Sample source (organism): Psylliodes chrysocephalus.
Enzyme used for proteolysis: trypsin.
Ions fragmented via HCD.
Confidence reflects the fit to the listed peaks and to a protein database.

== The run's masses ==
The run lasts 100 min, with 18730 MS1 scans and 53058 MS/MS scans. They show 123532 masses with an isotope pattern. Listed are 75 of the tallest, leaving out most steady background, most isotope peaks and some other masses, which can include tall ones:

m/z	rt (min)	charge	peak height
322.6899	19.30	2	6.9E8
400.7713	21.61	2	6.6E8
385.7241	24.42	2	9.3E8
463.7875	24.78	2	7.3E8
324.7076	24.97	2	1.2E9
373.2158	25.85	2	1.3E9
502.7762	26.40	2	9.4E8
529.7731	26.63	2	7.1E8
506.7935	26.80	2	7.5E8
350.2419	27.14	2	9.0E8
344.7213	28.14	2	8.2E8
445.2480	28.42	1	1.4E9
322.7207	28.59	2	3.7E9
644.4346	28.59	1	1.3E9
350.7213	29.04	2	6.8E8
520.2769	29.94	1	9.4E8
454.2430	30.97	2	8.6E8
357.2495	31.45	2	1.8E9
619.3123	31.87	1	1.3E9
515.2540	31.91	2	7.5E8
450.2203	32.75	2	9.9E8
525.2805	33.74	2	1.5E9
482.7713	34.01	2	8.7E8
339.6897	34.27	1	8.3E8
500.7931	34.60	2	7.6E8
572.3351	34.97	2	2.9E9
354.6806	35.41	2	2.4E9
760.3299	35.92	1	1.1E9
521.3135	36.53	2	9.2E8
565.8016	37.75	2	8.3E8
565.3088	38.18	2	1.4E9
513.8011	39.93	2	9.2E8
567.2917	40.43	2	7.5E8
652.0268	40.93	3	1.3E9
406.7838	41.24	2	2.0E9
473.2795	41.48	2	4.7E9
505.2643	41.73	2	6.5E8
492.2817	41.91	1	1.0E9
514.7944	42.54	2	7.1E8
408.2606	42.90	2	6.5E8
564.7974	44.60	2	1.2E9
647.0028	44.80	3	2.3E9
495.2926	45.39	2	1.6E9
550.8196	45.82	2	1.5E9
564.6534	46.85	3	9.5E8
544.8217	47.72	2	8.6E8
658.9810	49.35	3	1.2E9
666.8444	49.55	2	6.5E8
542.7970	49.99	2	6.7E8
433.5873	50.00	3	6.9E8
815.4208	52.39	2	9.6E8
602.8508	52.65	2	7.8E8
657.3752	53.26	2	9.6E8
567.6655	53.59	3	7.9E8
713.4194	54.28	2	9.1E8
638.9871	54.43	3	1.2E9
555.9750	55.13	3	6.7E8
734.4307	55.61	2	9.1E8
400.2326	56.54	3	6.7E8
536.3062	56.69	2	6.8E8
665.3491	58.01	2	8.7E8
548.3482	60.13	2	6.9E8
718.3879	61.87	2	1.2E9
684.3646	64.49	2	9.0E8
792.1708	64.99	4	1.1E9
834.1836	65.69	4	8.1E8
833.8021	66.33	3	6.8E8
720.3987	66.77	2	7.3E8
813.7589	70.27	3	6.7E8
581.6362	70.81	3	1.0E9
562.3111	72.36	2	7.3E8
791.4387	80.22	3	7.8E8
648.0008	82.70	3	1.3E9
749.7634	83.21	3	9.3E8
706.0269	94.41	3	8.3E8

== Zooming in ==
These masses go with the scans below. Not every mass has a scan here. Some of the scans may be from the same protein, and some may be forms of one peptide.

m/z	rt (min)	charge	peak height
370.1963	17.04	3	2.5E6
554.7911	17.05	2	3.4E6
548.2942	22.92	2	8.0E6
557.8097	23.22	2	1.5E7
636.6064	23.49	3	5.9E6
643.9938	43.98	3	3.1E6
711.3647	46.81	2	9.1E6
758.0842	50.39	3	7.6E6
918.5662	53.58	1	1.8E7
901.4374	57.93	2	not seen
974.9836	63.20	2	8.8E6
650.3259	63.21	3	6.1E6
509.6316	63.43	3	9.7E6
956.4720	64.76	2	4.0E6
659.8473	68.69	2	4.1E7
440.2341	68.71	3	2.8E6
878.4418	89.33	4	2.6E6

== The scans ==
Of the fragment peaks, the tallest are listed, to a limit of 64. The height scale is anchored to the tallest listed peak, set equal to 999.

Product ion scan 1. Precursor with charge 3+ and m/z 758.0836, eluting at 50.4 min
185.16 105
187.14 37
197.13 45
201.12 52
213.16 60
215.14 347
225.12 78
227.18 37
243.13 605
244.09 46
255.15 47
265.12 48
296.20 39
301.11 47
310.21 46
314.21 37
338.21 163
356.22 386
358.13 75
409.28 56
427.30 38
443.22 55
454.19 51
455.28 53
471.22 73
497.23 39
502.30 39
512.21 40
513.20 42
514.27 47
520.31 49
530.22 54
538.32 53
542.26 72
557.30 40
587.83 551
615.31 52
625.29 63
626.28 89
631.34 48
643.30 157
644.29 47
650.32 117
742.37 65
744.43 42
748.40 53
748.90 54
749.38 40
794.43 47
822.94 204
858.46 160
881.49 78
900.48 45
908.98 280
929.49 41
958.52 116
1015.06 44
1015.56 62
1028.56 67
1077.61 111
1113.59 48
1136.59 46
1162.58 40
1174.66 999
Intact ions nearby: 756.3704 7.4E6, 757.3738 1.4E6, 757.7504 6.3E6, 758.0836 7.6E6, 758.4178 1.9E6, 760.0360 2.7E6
Peptide candidates:
- ELLVTAGGENIPPVHIEQQVK via the M+1 peak (prob. 99%)
Protein: long-chain-fatty-acid--CoA ligase (PSYICH_LOCUS13711, A0A9P0D114)
What each peak is: y4 at 502.30, y5 at 631.34, y6 at 744.43, y7 at 881.49, y9 at 1077.61, y10 at 1174.66, y10++ at 587.83, y14++ at 794.43, y15++ at 822.94, y16++ at 858.46, y17++ at 908.98, y18++ at 958.52, y19++ at 1015.06, b2 at 243.13, b3 at 356.22, b4 at 455.28, y17-NH3++ at 900.48, b2-H2O at 225.12, b3-H2O at 338.21, b5-H2O at 538.32, a2 at 215.14, int(LV-CO) at 185.16, int(PV) at 197.13, int(VT) at 201.12, int(LV) at 213.16, int(LL) at 227.18, int(EN) at 244.09, int(LVT-H2O) at 296.20, int(GEN) at 301.11, int(LVT) at 314.21, int(GGEN) at 358.13, y19++ isotope at 1015.56

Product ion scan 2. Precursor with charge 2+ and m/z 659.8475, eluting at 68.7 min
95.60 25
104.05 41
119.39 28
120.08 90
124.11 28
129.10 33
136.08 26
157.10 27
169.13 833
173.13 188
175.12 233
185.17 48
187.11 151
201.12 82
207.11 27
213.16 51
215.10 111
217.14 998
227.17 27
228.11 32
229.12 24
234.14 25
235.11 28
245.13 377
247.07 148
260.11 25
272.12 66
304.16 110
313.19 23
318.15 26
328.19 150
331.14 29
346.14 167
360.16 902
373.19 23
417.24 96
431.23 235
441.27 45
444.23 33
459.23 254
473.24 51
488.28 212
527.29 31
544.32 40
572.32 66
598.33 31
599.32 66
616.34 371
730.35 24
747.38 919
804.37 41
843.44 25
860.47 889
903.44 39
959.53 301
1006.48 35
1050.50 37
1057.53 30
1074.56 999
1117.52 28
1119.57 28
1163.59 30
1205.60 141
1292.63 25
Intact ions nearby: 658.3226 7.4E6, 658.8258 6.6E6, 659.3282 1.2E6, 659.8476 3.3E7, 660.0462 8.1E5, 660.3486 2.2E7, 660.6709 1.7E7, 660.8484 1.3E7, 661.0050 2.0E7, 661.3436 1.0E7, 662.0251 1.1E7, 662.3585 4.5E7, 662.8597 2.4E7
Peptide candidates:
- LMDVLMQAIER (prob. 99%)
Protein: long-chain-fatty-acid--CoA ligase (PSYICH_LOCUS13711, A0A9P0D114)
What each peak is: y1 at 175.12, y2 at 304.16, y3 at 417.24, y4 at 488.28, y5 at 616.34, y6 at 747.38, y7 at 860.47, y8 at 959.53, y9 at 1074.56, y10 at 1205.60, b2 at 245.13, b3 at 360.16, b4 at 459.23, b5 at 572.32, y5-H2O at 598.33, y5-NH3 at 599.32, y6-NH3 at 730.35, y7-NH3 at 843.44, y9-NH3 at 1057.53, a2 at 217.14, a4 at 431.23, a5 at 544.32, int(VL-CO) at 185.17, int(DV-CO) at 187.11, int(VL) at 213.16, int(DV) at 215.10, int(MD) at 247.07, int(MQ) at 260.11, int(QAI) at 313.19, int(DVL) at 328.19, int(MQA) at 331.14, int(MDV) at 346.14, int(LMQ) at 373.19, int(LMQA) at 444.23, Imm-M at 104.05
Likely interfering peptide: VGDVAFVELFVDDSDKPK, charge 3, m/z 660.67; its peaks: b2 at 157.10, b3 at 272.12, y7 at 804.37, y8 at 903.44, y11 at 1292.63

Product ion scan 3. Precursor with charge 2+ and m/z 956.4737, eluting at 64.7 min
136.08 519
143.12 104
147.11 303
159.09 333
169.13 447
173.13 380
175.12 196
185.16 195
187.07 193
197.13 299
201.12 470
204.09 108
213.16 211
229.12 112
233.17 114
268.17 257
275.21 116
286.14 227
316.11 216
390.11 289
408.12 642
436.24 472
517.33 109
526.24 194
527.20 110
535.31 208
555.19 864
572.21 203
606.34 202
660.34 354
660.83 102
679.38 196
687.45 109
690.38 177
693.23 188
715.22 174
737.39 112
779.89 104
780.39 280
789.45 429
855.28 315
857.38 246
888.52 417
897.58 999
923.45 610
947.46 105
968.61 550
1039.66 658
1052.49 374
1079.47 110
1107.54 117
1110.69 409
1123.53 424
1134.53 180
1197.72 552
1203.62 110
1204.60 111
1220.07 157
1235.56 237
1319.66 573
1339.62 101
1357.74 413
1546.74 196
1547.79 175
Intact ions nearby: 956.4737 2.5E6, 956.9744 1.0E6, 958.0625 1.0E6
Peptide candidates:
- C[Pyro-carbamidomethyl]TYFC[Carbamidomethyl]SAAAPLAVEIKK (prob. 70%)
Protein: long-chain-fatty-acid--CoA ligase (PSYICH_LOCUS13711, A0A9P0D114), if the peptide is right
What each peak is: y1 at 147.11, y2 at 275.21, y4 at 517.33, y6 at 687.45, y8 at 897.58, y9 at 968.61, y10 at 1039.66, y11 at 1110.69, y12 at 1197.72, y13 at 1357.74, y13++ at 679.38, b3 at 408.12, b4 at 555.19, b5 at 715.22, b3-H2O at 390.11, b7-H2O at 855.28, a4 at 527.20, precursor-H2O++ at 947.46, int(TYFC[Carbamidomethyl]) at 572.21, Imm-Y at 136.08

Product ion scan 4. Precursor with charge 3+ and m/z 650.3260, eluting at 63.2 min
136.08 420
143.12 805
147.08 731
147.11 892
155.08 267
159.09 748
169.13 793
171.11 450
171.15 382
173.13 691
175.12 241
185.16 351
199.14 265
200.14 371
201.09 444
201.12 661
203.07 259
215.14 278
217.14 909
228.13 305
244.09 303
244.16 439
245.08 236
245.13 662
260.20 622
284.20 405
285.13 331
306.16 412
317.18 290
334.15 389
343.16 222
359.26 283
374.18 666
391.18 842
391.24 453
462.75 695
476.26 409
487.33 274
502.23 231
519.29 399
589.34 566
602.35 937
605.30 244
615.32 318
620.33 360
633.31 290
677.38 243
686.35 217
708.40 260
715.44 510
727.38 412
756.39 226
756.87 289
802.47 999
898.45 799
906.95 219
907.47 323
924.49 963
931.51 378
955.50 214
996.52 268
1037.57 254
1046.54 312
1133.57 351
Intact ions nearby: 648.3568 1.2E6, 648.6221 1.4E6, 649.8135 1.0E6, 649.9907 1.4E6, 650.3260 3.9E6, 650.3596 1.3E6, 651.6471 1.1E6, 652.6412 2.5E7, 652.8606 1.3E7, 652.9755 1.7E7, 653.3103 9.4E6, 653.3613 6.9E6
Peptide candidates:
- LM[Oxidation]EIGAAEADESLDQVLK via the M+1 peak (prob. 99%)
Protein: long-chain-fatty-acid--CoA ligase (PSYICH_LOCUS13711, A0A9P0D114)
What each peak is: y1 at 147.11, y2 at 260.20, y3 at 359.26, y4 at 487.33, y4++ at 244.16, y5 at 602.35, y6 at 715.44, y7 at 802.47, y8 at 931.51, y9 at 1046.54

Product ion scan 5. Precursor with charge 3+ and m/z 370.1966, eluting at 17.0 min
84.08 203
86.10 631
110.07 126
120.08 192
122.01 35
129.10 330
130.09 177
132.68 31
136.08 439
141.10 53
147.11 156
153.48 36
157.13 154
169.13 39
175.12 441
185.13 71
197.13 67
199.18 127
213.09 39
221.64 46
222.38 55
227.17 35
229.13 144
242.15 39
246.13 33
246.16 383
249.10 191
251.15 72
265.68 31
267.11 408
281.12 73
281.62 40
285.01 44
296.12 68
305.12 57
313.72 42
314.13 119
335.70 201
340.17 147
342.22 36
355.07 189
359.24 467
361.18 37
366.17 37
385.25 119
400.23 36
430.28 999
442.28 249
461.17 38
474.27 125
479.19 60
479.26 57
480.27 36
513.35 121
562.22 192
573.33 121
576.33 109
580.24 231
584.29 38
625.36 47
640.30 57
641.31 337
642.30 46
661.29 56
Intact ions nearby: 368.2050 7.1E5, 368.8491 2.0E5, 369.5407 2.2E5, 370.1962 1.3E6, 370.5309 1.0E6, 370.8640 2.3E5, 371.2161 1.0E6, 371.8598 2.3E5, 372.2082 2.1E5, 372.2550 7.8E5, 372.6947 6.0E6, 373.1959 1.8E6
Peptide candidates:
- EHPDTVALAR (prob. 98%)
Protein: long-chain-fatty-acid--CoA ligase (PSYICH_LOCUS13711, A0A9P0D114)
What each peak is: y1 at 175.12, y2 at 246.16, y3 at 359.24, y4 at 430.28, b2 at 267.11, b4 at 479.19, b5 at 580.24, y2-NH3 at 229.13, y3-NH3 at 342.22, b2-H2O at 249.10, b4-H2O at 461.17, b5-H2O at 562.22, b5-H2O++ at 281.62, b6-H2O at 661.29, int(AL-CO) at 157.13, int(AL) at 185.13, int(PD) at 213.09, int(PDT-H2O) at 296.12, int(PDT) at 314.13, Imm-L/I at 86.10, Imm-H at 110.07

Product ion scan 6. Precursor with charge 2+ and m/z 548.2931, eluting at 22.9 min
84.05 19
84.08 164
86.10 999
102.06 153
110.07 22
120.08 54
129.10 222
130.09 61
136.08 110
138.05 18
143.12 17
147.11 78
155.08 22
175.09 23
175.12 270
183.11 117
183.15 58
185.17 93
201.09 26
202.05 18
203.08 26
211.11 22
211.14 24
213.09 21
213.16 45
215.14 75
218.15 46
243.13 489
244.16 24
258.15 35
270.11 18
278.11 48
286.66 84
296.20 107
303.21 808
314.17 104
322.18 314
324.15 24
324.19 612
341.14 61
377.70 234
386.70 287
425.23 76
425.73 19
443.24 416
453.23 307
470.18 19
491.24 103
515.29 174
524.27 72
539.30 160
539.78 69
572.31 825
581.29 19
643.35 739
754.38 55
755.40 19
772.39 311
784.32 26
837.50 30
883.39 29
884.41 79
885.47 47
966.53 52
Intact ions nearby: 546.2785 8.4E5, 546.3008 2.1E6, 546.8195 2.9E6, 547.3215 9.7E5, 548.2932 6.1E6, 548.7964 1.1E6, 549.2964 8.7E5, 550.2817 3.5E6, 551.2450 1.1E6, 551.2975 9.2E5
Peptide candidates:
- [Gln->pyro-Glu]-QVLEAGPDKR (prob. 99%)
Protein: long-chain-fatty-acid--CoA ligase (PSYICH_LOCUS13711, A0A9P0D114)
What each peak is: y1 at 175.12, y2 at 303.21, y4 at 515.29, y5 at 572.31, y5++ at 286.66, y6 at 643.35, y6++ at 322.18, y7 at 772.39, y7++ at 386.70, y8 at 885.47, y8++ at 443.24, b2 at 211.11, b3 at 324.19, b4 at 453.23, b5 at 524.27, b6 at 581.29, y7-H2O at 754.38, y7-H2O++ at 377.70, y9-H2O at 966.53, a1 at 84.05, a2 at 183.11, a3 at 296.20, precursor-NH3++ at 539.78, int(GP) at 155.08, int(VL-CO) at 185.17, int(EA) at 201.09, int(PD) at 213.09, int(VL) at 213.16, int(LE-CO) at 215.14, int(LE) at 243.13, int(GPD) at 270.11, int(LEA) at 314.17, int(AGPD) at 341.14, Imm-K-NH3 at 84.08, Imm-L/I at 86.10, Imm-E at 102.06

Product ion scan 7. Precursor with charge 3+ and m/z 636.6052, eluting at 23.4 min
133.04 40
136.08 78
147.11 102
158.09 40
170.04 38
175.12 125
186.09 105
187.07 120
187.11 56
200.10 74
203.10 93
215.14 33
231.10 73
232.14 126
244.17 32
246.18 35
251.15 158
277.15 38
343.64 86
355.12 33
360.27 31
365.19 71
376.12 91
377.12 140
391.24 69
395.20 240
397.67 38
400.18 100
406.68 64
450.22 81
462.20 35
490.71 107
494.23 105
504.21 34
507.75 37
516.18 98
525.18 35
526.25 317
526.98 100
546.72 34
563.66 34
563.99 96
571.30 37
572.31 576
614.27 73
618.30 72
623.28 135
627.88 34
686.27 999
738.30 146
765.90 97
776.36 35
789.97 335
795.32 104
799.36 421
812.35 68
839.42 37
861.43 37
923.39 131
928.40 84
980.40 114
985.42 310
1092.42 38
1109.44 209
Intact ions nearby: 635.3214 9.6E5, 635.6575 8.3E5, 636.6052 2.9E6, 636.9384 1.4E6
Peptide candidates:
- IHNEEDGQGEIC[Carbamidomethyl]MYGR (prob. 99%)
Protein: long-chain-fatty-acid--CoA ligase (PSYICH_LOCUS13711, A0A9P0D114)
What each peak is: y1 at 175.12, y2 at 232.14, y3 at 395.20, y4 at 526.25, y5 at 686.27, y5++ at 343.64, y6 at 799.36, y6++ at 400.18, y7 at 928.40, y8 at 985.42, b2 at 251.15, b3 at 365.19, b4 at 494.23, b5 at 623.28, b6 at 738.30, b7 at 795.32, b8 at 923.39, b8++ at 462.20, b9 at 980.40, b9++ at 490.71, b10 at 1109.44, y1-NH3 at 158.09, b10-NH3 at 1092.42, b10-NH3++ at 546.72, int(GQ) at 186.09, int(GE) at 187.07, Imm-C(cam) at 133.04, Imm-Y at 136.08

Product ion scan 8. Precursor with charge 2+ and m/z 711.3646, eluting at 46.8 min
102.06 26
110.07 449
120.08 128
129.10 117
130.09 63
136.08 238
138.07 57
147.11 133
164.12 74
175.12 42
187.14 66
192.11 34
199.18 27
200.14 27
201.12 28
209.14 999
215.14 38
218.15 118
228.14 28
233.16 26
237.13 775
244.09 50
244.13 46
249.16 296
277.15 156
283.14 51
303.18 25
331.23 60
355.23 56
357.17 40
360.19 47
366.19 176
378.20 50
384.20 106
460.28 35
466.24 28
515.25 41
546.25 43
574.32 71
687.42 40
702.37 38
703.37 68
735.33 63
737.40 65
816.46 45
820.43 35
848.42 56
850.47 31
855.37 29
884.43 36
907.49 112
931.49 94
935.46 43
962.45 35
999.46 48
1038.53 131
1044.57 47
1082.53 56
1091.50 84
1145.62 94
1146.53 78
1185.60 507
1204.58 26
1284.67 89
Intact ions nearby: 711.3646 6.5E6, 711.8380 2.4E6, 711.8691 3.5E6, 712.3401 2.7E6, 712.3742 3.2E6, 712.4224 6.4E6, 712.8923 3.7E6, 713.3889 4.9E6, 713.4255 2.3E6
Peptide candidates:
- HVFMGYLNELAK (prob. 99%)
Protein: long-chain-fatty-acid--CoA ligase (PSYICH_LOCUS13711, A0A9P0D114)
What each peak is: y1 at 147.11, y2 at 218.15, y3 at 331.23, y4 at 460.28, y5 at 574.32, y7 at 850.47, y8 at 907.49, y9 at 1038.53, y10 at 1185.60, y11 at 1284.67, b2 at 237.13, b3 at 384.20, b4 at 515.25, b6 at 735.33, b7 at 848.42, b8 at 962.45, b9 at 1091.50, b9++ at 546.25, b10 at 1204.58, y1-H2O at 129.10, y1-NH3 at 130.09, y2-H2O at 200.14, y2-NH3 at 201.12, b3-H2O at 366.19, a2 at 209.14, precursor-H2O++ at 702.37, int(LN) at 228.14, int(NE) at 244.09, int(YL-CO) at 249.16, int(YL) at 277.15, Imm-E at 102.06, Imm-H at 110.07, Imm-F at 120.08, Imm-Y at 136.08

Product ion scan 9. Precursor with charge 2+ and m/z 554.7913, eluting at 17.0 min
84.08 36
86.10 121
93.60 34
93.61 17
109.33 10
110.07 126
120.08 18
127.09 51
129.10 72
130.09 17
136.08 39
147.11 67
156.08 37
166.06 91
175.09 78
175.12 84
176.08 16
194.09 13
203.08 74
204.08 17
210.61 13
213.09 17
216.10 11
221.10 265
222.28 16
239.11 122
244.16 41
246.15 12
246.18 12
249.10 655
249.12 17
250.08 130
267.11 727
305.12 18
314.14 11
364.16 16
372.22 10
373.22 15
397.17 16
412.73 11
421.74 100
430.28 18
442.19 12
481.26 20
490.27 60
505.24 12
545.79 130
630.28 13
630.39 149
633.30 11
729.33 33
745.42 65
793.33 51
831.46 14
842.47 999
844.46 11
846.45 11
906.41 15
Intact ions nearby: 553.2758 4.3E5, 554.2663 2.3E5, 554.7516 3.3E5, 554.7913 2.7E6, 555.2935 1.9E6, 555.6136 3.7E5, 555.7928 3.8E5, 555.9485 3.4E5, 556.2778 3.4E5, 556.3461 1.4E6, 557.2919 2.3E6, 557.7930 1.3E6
The same neutral mass as scan 5, at another charge and at about the same time. The peaks in common include scan 5's b2, y1, y2 and y4.
Peptide candidates:
- EHPDTVALAR (prob. 95%)
Protein: long-chain-fatty-acid--CoA ligase (PSYICH_LOCUS13711, A0A9P0D114)
What each peak is: y1 at 175.12, y2 at 246.15, y4 at 430.28, y6 at 630.39, y7 at 745.42, y8 at 842.47, y8++ at 421.74, y9++ at 490.27, b2 at 267.11, b3 at 364.16, y8-H2O++ at 412.73, y9-H2O++ at 481.26, b2-H2O at 249.10, a2 at 239.11, precursor-H2O++ at 545.79, int(PD) at 213.09, int(PDT) at 314.14, Imm-L/I at 86.10, Imm-H at 110.07

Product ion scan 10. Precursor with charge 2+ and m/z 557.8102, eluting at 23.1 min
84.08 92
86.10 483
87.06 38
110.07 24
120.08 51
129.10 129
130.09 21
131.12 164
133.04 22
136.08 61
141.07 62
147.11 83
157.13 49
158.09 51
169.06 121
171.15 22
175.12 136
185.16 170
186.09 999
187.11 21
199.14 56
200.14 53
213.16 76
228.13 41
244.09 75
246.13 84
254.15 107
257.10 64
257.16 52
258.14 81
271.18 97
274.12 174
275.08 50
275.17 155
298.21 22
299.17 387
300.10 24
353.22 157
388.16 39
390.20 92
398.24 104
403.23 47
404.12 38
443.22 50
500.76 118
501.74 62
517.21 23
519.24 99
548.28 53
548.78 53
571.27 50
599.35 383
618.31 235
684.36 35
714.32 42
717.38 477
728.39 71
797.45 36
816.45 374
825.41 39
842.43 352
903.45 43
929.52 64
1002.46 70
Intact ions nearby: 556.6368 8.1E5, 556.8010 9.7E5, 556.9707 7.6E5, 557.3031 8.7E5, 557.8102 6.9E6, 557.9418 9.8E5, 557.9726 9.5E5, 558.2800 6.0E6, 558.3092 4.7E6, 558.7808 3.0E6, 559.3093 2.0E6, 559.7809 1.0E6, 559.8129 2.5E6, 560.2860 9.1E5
Peptide candidates:
- ANIVVVEDQK (prob. 99%)
Protein: long-chain-fatty-acid--CoA ligase (PSYICH_LOCUS13711, A0A9P0D114)
What each peak is: y1 at 147.11, y2 at 275.17, y3 at 390.20, y4 at 519.24, y5 at 618.31, y6 at 717.38, y7 at 816.45, y8 at 929.52, b2 at 186.09, b3 at 299.17, b4 at 398.24, y1-H2O at 129.10, y1-NH3 at 130.09, y2-H2O at 257.16, y2-NH3 at 258.14, b2-NH3 at 169.06, a2 at 158.09, a3 at 271.18, int(VV-CO) at 171.15, int(IV-CO) at 185.16, int(VV) at 199.14, int(NI-CO) at 200.14, int(IV) at 213.16, int(NI) at 228.13, int(DQ) at 244.09, int(VVV) at 298.21, int(VVED) at 443.22, Imm-K-NH3 at 84.08, Imm-L/I at 86.10, Imm-N at 87.06

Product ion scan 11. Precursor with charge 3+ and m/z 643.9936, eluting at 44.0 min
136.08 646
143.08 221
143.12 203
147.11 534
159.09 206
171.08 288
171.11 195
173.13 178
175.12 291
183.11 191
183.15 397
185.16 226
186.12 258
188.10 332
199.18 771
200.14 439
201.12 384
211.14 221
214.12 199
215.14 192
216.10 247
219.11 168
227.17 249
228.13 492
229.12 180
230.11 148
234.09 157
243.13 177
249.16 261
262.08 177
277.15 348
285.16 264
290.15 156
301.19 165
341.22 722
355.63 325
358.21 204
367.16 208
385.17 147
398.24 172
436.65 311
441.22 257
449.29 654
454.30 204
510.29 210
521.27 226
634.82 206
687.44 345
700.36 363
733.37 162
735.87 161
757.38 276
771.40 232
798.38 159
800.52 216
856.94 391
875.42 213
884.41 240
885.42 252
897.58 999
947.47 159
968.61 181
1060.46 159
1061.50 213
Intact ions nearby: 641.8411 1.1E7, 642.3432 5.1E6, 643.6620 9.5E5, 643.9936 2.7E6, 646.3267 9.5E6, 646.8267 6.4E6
Peptide candidates:
- C[Carbamidomethyl]TYFC[Carbamidomethyl]SAAAPLAVEIKK via the M+1 peak (prob. 80%)
Protein: long-chain-fatty-acid--CoA ligase (PSYICH_LOCUS13711, A0A9P0D114), if the peptide is right
What each peak is: y1 at 147.11, y6 at 687.44, y7 at 800.52, y8 at 897.58, y8++ at 449.29, y9 at 968.61, b2 at 262.08, a2 at 234.09, int(AAA) at 214.12, int(SAA) at 230.11, int(PLAVE) at 510.29, Imm-Y at 136.08

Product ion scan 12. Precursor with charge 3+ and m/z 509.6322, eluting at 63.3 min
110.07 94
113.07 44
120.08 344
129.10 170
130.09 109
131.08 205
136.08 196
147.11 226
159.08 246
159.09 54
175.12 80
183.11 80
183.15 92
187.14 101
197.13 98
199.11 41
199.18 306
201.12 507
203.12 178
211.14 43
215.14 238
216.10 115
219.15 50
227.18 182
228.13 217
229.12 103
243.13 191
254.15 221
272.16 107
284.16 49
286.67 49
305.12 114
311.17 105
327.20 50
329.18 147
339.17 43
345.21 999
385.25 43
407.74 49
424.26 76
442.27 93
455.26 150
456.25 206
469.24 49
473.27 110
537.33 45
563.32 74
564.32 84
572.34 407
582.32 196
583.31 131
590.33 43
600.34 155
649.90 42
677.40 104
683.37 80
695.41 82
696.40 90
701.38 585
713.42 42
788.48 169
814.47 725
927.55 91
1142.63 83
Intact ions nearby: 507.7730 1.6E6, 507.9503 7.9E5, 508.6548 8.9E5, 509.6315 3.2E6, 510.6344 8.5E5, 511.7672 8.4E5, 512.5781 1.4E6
Peptide candidates:
- GTLINTLLEVQPTK (prob. 99%)
Protein: long-chain-fatty-acid--CoA ligase (PSYICH_LOCUS13711, A0A9P0D114)
What each peak is: y1 at 147.11, y3 at 345.21, y4 at 473.27, y5 at 572.34, y5++ at 286.67, y6 at 701.38, y7 at 814.47, y7++ at 407.74, y8 at 927.55, y10 at 1142.63, b2 at 159.08, b3 at 272.16, b4 at 385.25, b6 at 600.34, b7 at 713.42, y1-H2O at 129.10, y1-NH3 at 130.09, y3-H2O at 327.20, y4-H2O at 455.26, y4-NH3 at 456.25, y4-H2O++ at 228.13, y6-H2O at 683.37, b3-H2O at 254.15, b6-H2O at 582.32, b6-NH3 at 583.31, b7-H2O at 695.41, b7-NH3 at 696.40, a2 at 131.08, int(TL-CO) at 187.14, int(TL-H2O) at 197.13, int(PT) at 199.11, int(LI-CO) at 199.18, int(EV-CO) at 201.12, int(TL) at 215.14, int(NT) at 216.10, int(LI) at 227.18, int(EV) at 229.12, int(LE) at 243.13, int(INT-H2O) at 311.17, int(INT) at 329.18, int(TLIN) at 442.27

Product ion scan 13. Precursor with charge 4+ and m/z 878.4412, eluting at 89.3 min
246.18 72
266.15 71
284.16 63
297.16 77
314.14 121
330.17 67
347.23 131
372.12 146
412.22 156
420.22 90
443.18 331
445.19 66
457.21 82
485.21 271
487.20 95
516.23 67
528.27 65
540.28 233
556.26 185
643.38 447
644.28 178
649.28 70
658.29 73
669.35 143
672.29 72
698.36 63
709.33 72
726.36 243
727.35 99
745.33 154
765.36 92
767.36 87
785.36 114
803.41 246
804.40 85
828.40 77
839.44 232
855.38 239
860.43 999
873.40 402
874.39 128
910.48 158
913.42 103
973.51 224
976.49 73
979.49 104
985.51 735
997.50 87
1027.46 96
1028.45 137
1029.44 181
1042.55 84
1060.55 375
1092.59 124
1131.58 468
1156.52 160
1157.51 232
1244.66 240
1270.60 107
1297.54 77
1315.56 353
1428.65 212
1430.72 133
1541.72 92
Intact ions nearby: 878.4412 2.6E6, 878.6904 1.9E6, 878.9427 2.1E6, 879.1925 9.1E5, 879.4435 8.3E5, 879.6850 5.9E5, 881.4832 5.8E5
Peptide candidates:
- TEVDAQTGAPTDELIPSVQQWLASLGC[Carbamidomethyl]PAQTVK (prob. 99%)
Protein: long-chain-fatty-acid--CoA ligase (PSYICH_LOCUS13711, A0A9P0D114)
What each peak is: y2 at 246.18, y3 at 347.23, y6 at 643.38, y7 at 803.41, y8 at 860.43, y9 at 973.51, y10 at 1060.55, y11 at 1131.58, y12 at 1244.66, y13 at 1430.72, y18++ at 985.51, b3 at 330.17, b4 at 445.19, b5 at 516.23, b7 at 745.33, b9 at 873.40, b13 at 1315.56, b14 at 1428.65, b15 at 1541.72, y10-H2O at 1042.55, y18-H2O++ at 976.49, b9-H2O at 855.38, b13-H2O at 1297.54, int(PSV-H2O) at 266.15, int(PSV) at 284.16, int(PAQ) at 297.16, int(PTD) at 314.14, int(PSVQ) at 412.22, int(PTDE) at 443.18, int(PSVQQ) at 540.28, int(PTDEL) at 556.26, int(PSVQQW) at 726.36

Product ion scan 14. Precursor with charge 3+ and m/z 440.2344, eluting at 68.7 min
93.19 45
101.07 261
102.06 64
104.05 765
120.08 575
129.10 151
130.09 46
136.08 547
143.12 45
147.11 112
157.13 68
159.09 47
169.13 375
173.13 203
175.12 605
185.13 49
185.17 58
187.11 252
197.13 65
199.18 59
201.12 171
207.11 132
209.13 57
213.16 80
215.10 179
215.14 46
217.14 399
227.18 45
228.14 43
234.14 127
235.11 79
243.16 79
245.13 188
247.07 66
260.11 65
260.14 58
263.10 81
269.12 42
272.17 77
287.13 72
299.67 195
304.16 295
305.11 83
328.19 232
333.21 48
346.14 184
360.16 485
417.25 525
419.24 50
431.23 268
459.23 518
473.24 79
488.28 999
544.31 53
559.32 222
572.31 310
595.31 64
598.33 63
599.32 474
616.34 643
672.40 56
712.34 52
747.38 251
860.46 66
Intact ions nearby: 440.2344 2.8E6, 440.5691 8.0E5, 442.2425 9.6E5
Same neutral mass as scan 2, in a different charge state and at about the same time. Shared peaks include that scan's b5, y1, y2, y3, y4, y5, y6 and y7.
Peptide candidates:
- LMDVLMQAIER (prob. 99%)
Protein: long-chain-fatty-acid--CoA ligase (PSYICH_LOCUS13711, A0A9P0D114)
What each peak is: y1 at 175.12, y2 at 304.16, y3 at 417.25, y3++ at 209.13, y4 at 488.28, y5 at 616.34, y6 at 747.38, y7 at 860.46, b2 at 245.13, b3 at 360.16, b4 at 459.23, b5 at 572.31, y2-NH3 at 287.13, y5-H2O at 598.33, y5-NH3 at 599.32, y5-H2O++ at 299.67, a2 at 217.14, a4 at 431.23, a5 at 544.31, int(AI-CO) at 157.13, int(AI) at 185.13, int(VL-CO) at 185.17, int(DV-CO) at 187.11, int(VL) at 213.16, int(DV) at 215.10, int(MD) at 247.07, int(MQ) at 260.11, int(DVL) at 328.19, int(MDV) at 346.14, Imm-Q at 101.07, Imm-E at 102.06, Imm-M at 104.05

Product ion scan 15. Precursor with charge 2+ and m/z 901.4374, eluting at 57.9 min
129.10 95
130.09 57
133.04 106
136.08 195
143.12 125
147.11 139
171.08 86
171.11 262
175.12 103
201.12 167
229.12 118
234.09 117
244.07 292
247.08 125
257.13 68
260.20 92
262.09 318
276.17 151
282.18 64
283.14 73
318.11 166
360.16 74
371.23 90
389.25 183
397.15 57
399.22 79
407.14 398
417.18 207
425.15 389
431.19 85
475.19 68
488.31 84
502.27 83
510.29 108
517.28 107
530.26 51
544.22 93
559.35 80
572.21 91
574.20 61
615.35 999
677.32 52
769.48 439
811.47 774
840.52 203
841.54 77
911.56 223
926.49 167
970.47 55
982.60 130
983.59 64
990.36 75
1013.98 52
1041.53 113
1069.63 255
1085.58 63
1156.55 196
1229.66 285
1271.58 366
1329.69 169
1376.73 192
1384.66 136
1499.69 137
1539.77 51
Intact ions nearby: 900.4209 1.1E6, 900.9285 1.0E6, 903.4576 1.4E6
Peptide candidates:
- C[Carbamidomethyl]TYFC[Carbamidomethyl]SAAAPLAVEIK via the M+1 peak (prob. 99%)
Protein: long-chain-fatty-acid--CoA ligase (PSYICH_LOCUS13711, A0A9P0D114)
What each peak is: y1 at 147.11, y2 at 260.20, y4 at 488.31, y5 at 559.35, y7 at 769.48, y8 at 840.52, y9 at 911.56, y10 at 982.60, y11 at 1069.63, y12 at 1229.66, y13 at 1376.73, b2 at 262.09, b3 at 425.15, b4 at 572.21, y1-H2O at 129.10, y1-NH3 at 130.09, y3-H2O at 371.23, b2-H2O at 244.07, b3-H2O at 407.14, a1 at 133.04, a2 at 234.09, a3 at 397.15, a4 at 544.22, int(AV-CO) at 143.12, int(AV) at 171.11, int(VE-CO) at 201.12, int(VE) at 229.12, int(APL) at 282.18, int(PLAVE) at 510.29, Imm-Y at 136.08

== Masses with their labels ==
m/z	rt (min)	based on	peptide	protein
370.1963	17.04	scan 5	EHPDTVALAR	long-chain-fatty-acid--CoA ligase (A0A9P0D114)
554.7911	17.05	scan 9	EHPDTVALAR	long-chain-fatty-acid--CoA ligase (A0A9P0D114)
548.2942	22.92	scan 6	[Gln->pyro-Glu]-QVLEAGPDKR	long-chain-fatty-acid--CoA ligase (A0A9P0D114)
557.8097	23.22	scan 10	ANIVVVEDQK	long-chain-fatty-acid--CoA ligase (A0A9P0D114)
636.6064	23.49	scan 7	IHNEEDGQGEIC[Carbamidomethyl]MYGR	long-chain-fatty-acid--CoA ligase (A0A9P0D114)
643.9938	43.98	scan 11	C[Carbamidomethyl]TYFC[Carbamidomethyl]SAAAPLAVEIKK via the M+1 peak (uncertain)	long-chain-fatty-acid--CoA ligase (A0A9P0D114), if the peptide is right
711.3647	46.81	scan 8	HVFMGYLNELAK	long-chain-fatty-acid--CoA ligase (A0A9P0D114)
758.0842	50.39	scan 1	ELLVTAGGENIPPVHIEQQVK via the M+1 peak	long-chain-fatty-acid--CoA ligase (A0A9P0D114)
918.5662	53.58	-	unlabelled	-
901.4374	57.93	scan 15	C[Carbamidomethyl]TYFC[Carbamidomethyl]SAAAPLAVEIK via the M+1 peak	long-chain-fatty-acid--CoA ligase (A0A9P0D114)
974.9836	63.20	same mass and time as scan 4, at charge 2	LM[Oxidation]EIGAAEADESLDQVLK via the M+1 peak	long-chain-fatty-acid--CoA ligase (A0A9P0D114)
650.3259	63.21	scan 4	LM[Oxidation]EIGAAEADESLDQVLK via the M+1 peak	long-chain-fatty-acid--CoA ligase (A0A9P0D114)
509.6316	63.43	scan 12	GTLINTLLEVQPTK	long-chain-fatty-acid--CoA ligase (A0A9P0D114)
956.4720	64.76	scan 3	C[Pyro-carbamidomethyl]TYFC[Carbamidomethyl]SAAAPLAVEIKK (uncertain)	long-chain-fatty-acid--CoA ligase (A0A9P0D114), if the peptide is right
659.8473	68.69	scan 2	LMDVLMQAIER	long-chain-fatty-acid--CoA ligase (A0A9P0D114)
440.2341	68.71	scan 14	LMDVLMQAIER	long-chain-fatty-acid--CoA ligase (A0A9P0D114)
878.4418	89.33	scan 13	TEVDAQTGAPTDELIPSVQQWLASLGC[Carbamidomethyl]PAQTVK	long-chain-fatty-acid--CoA ligase (A0A9P0D114)

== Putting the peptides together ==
- Scans 1, 2, 4, 5, 6, 7, 8, 9, 10, 12, 13, 14 and 15: 11 peptides of long-chain-fatty-acid--CoA ligase (PSYICH_LOCUS13711, A0A9P0D114). These scans cover residues 112-121, 202-211, 247-264, 351-364, 439-454, 501-528, 561-581 and 608-661 of its 714 residues. Scans 3 and 11 may belong here too.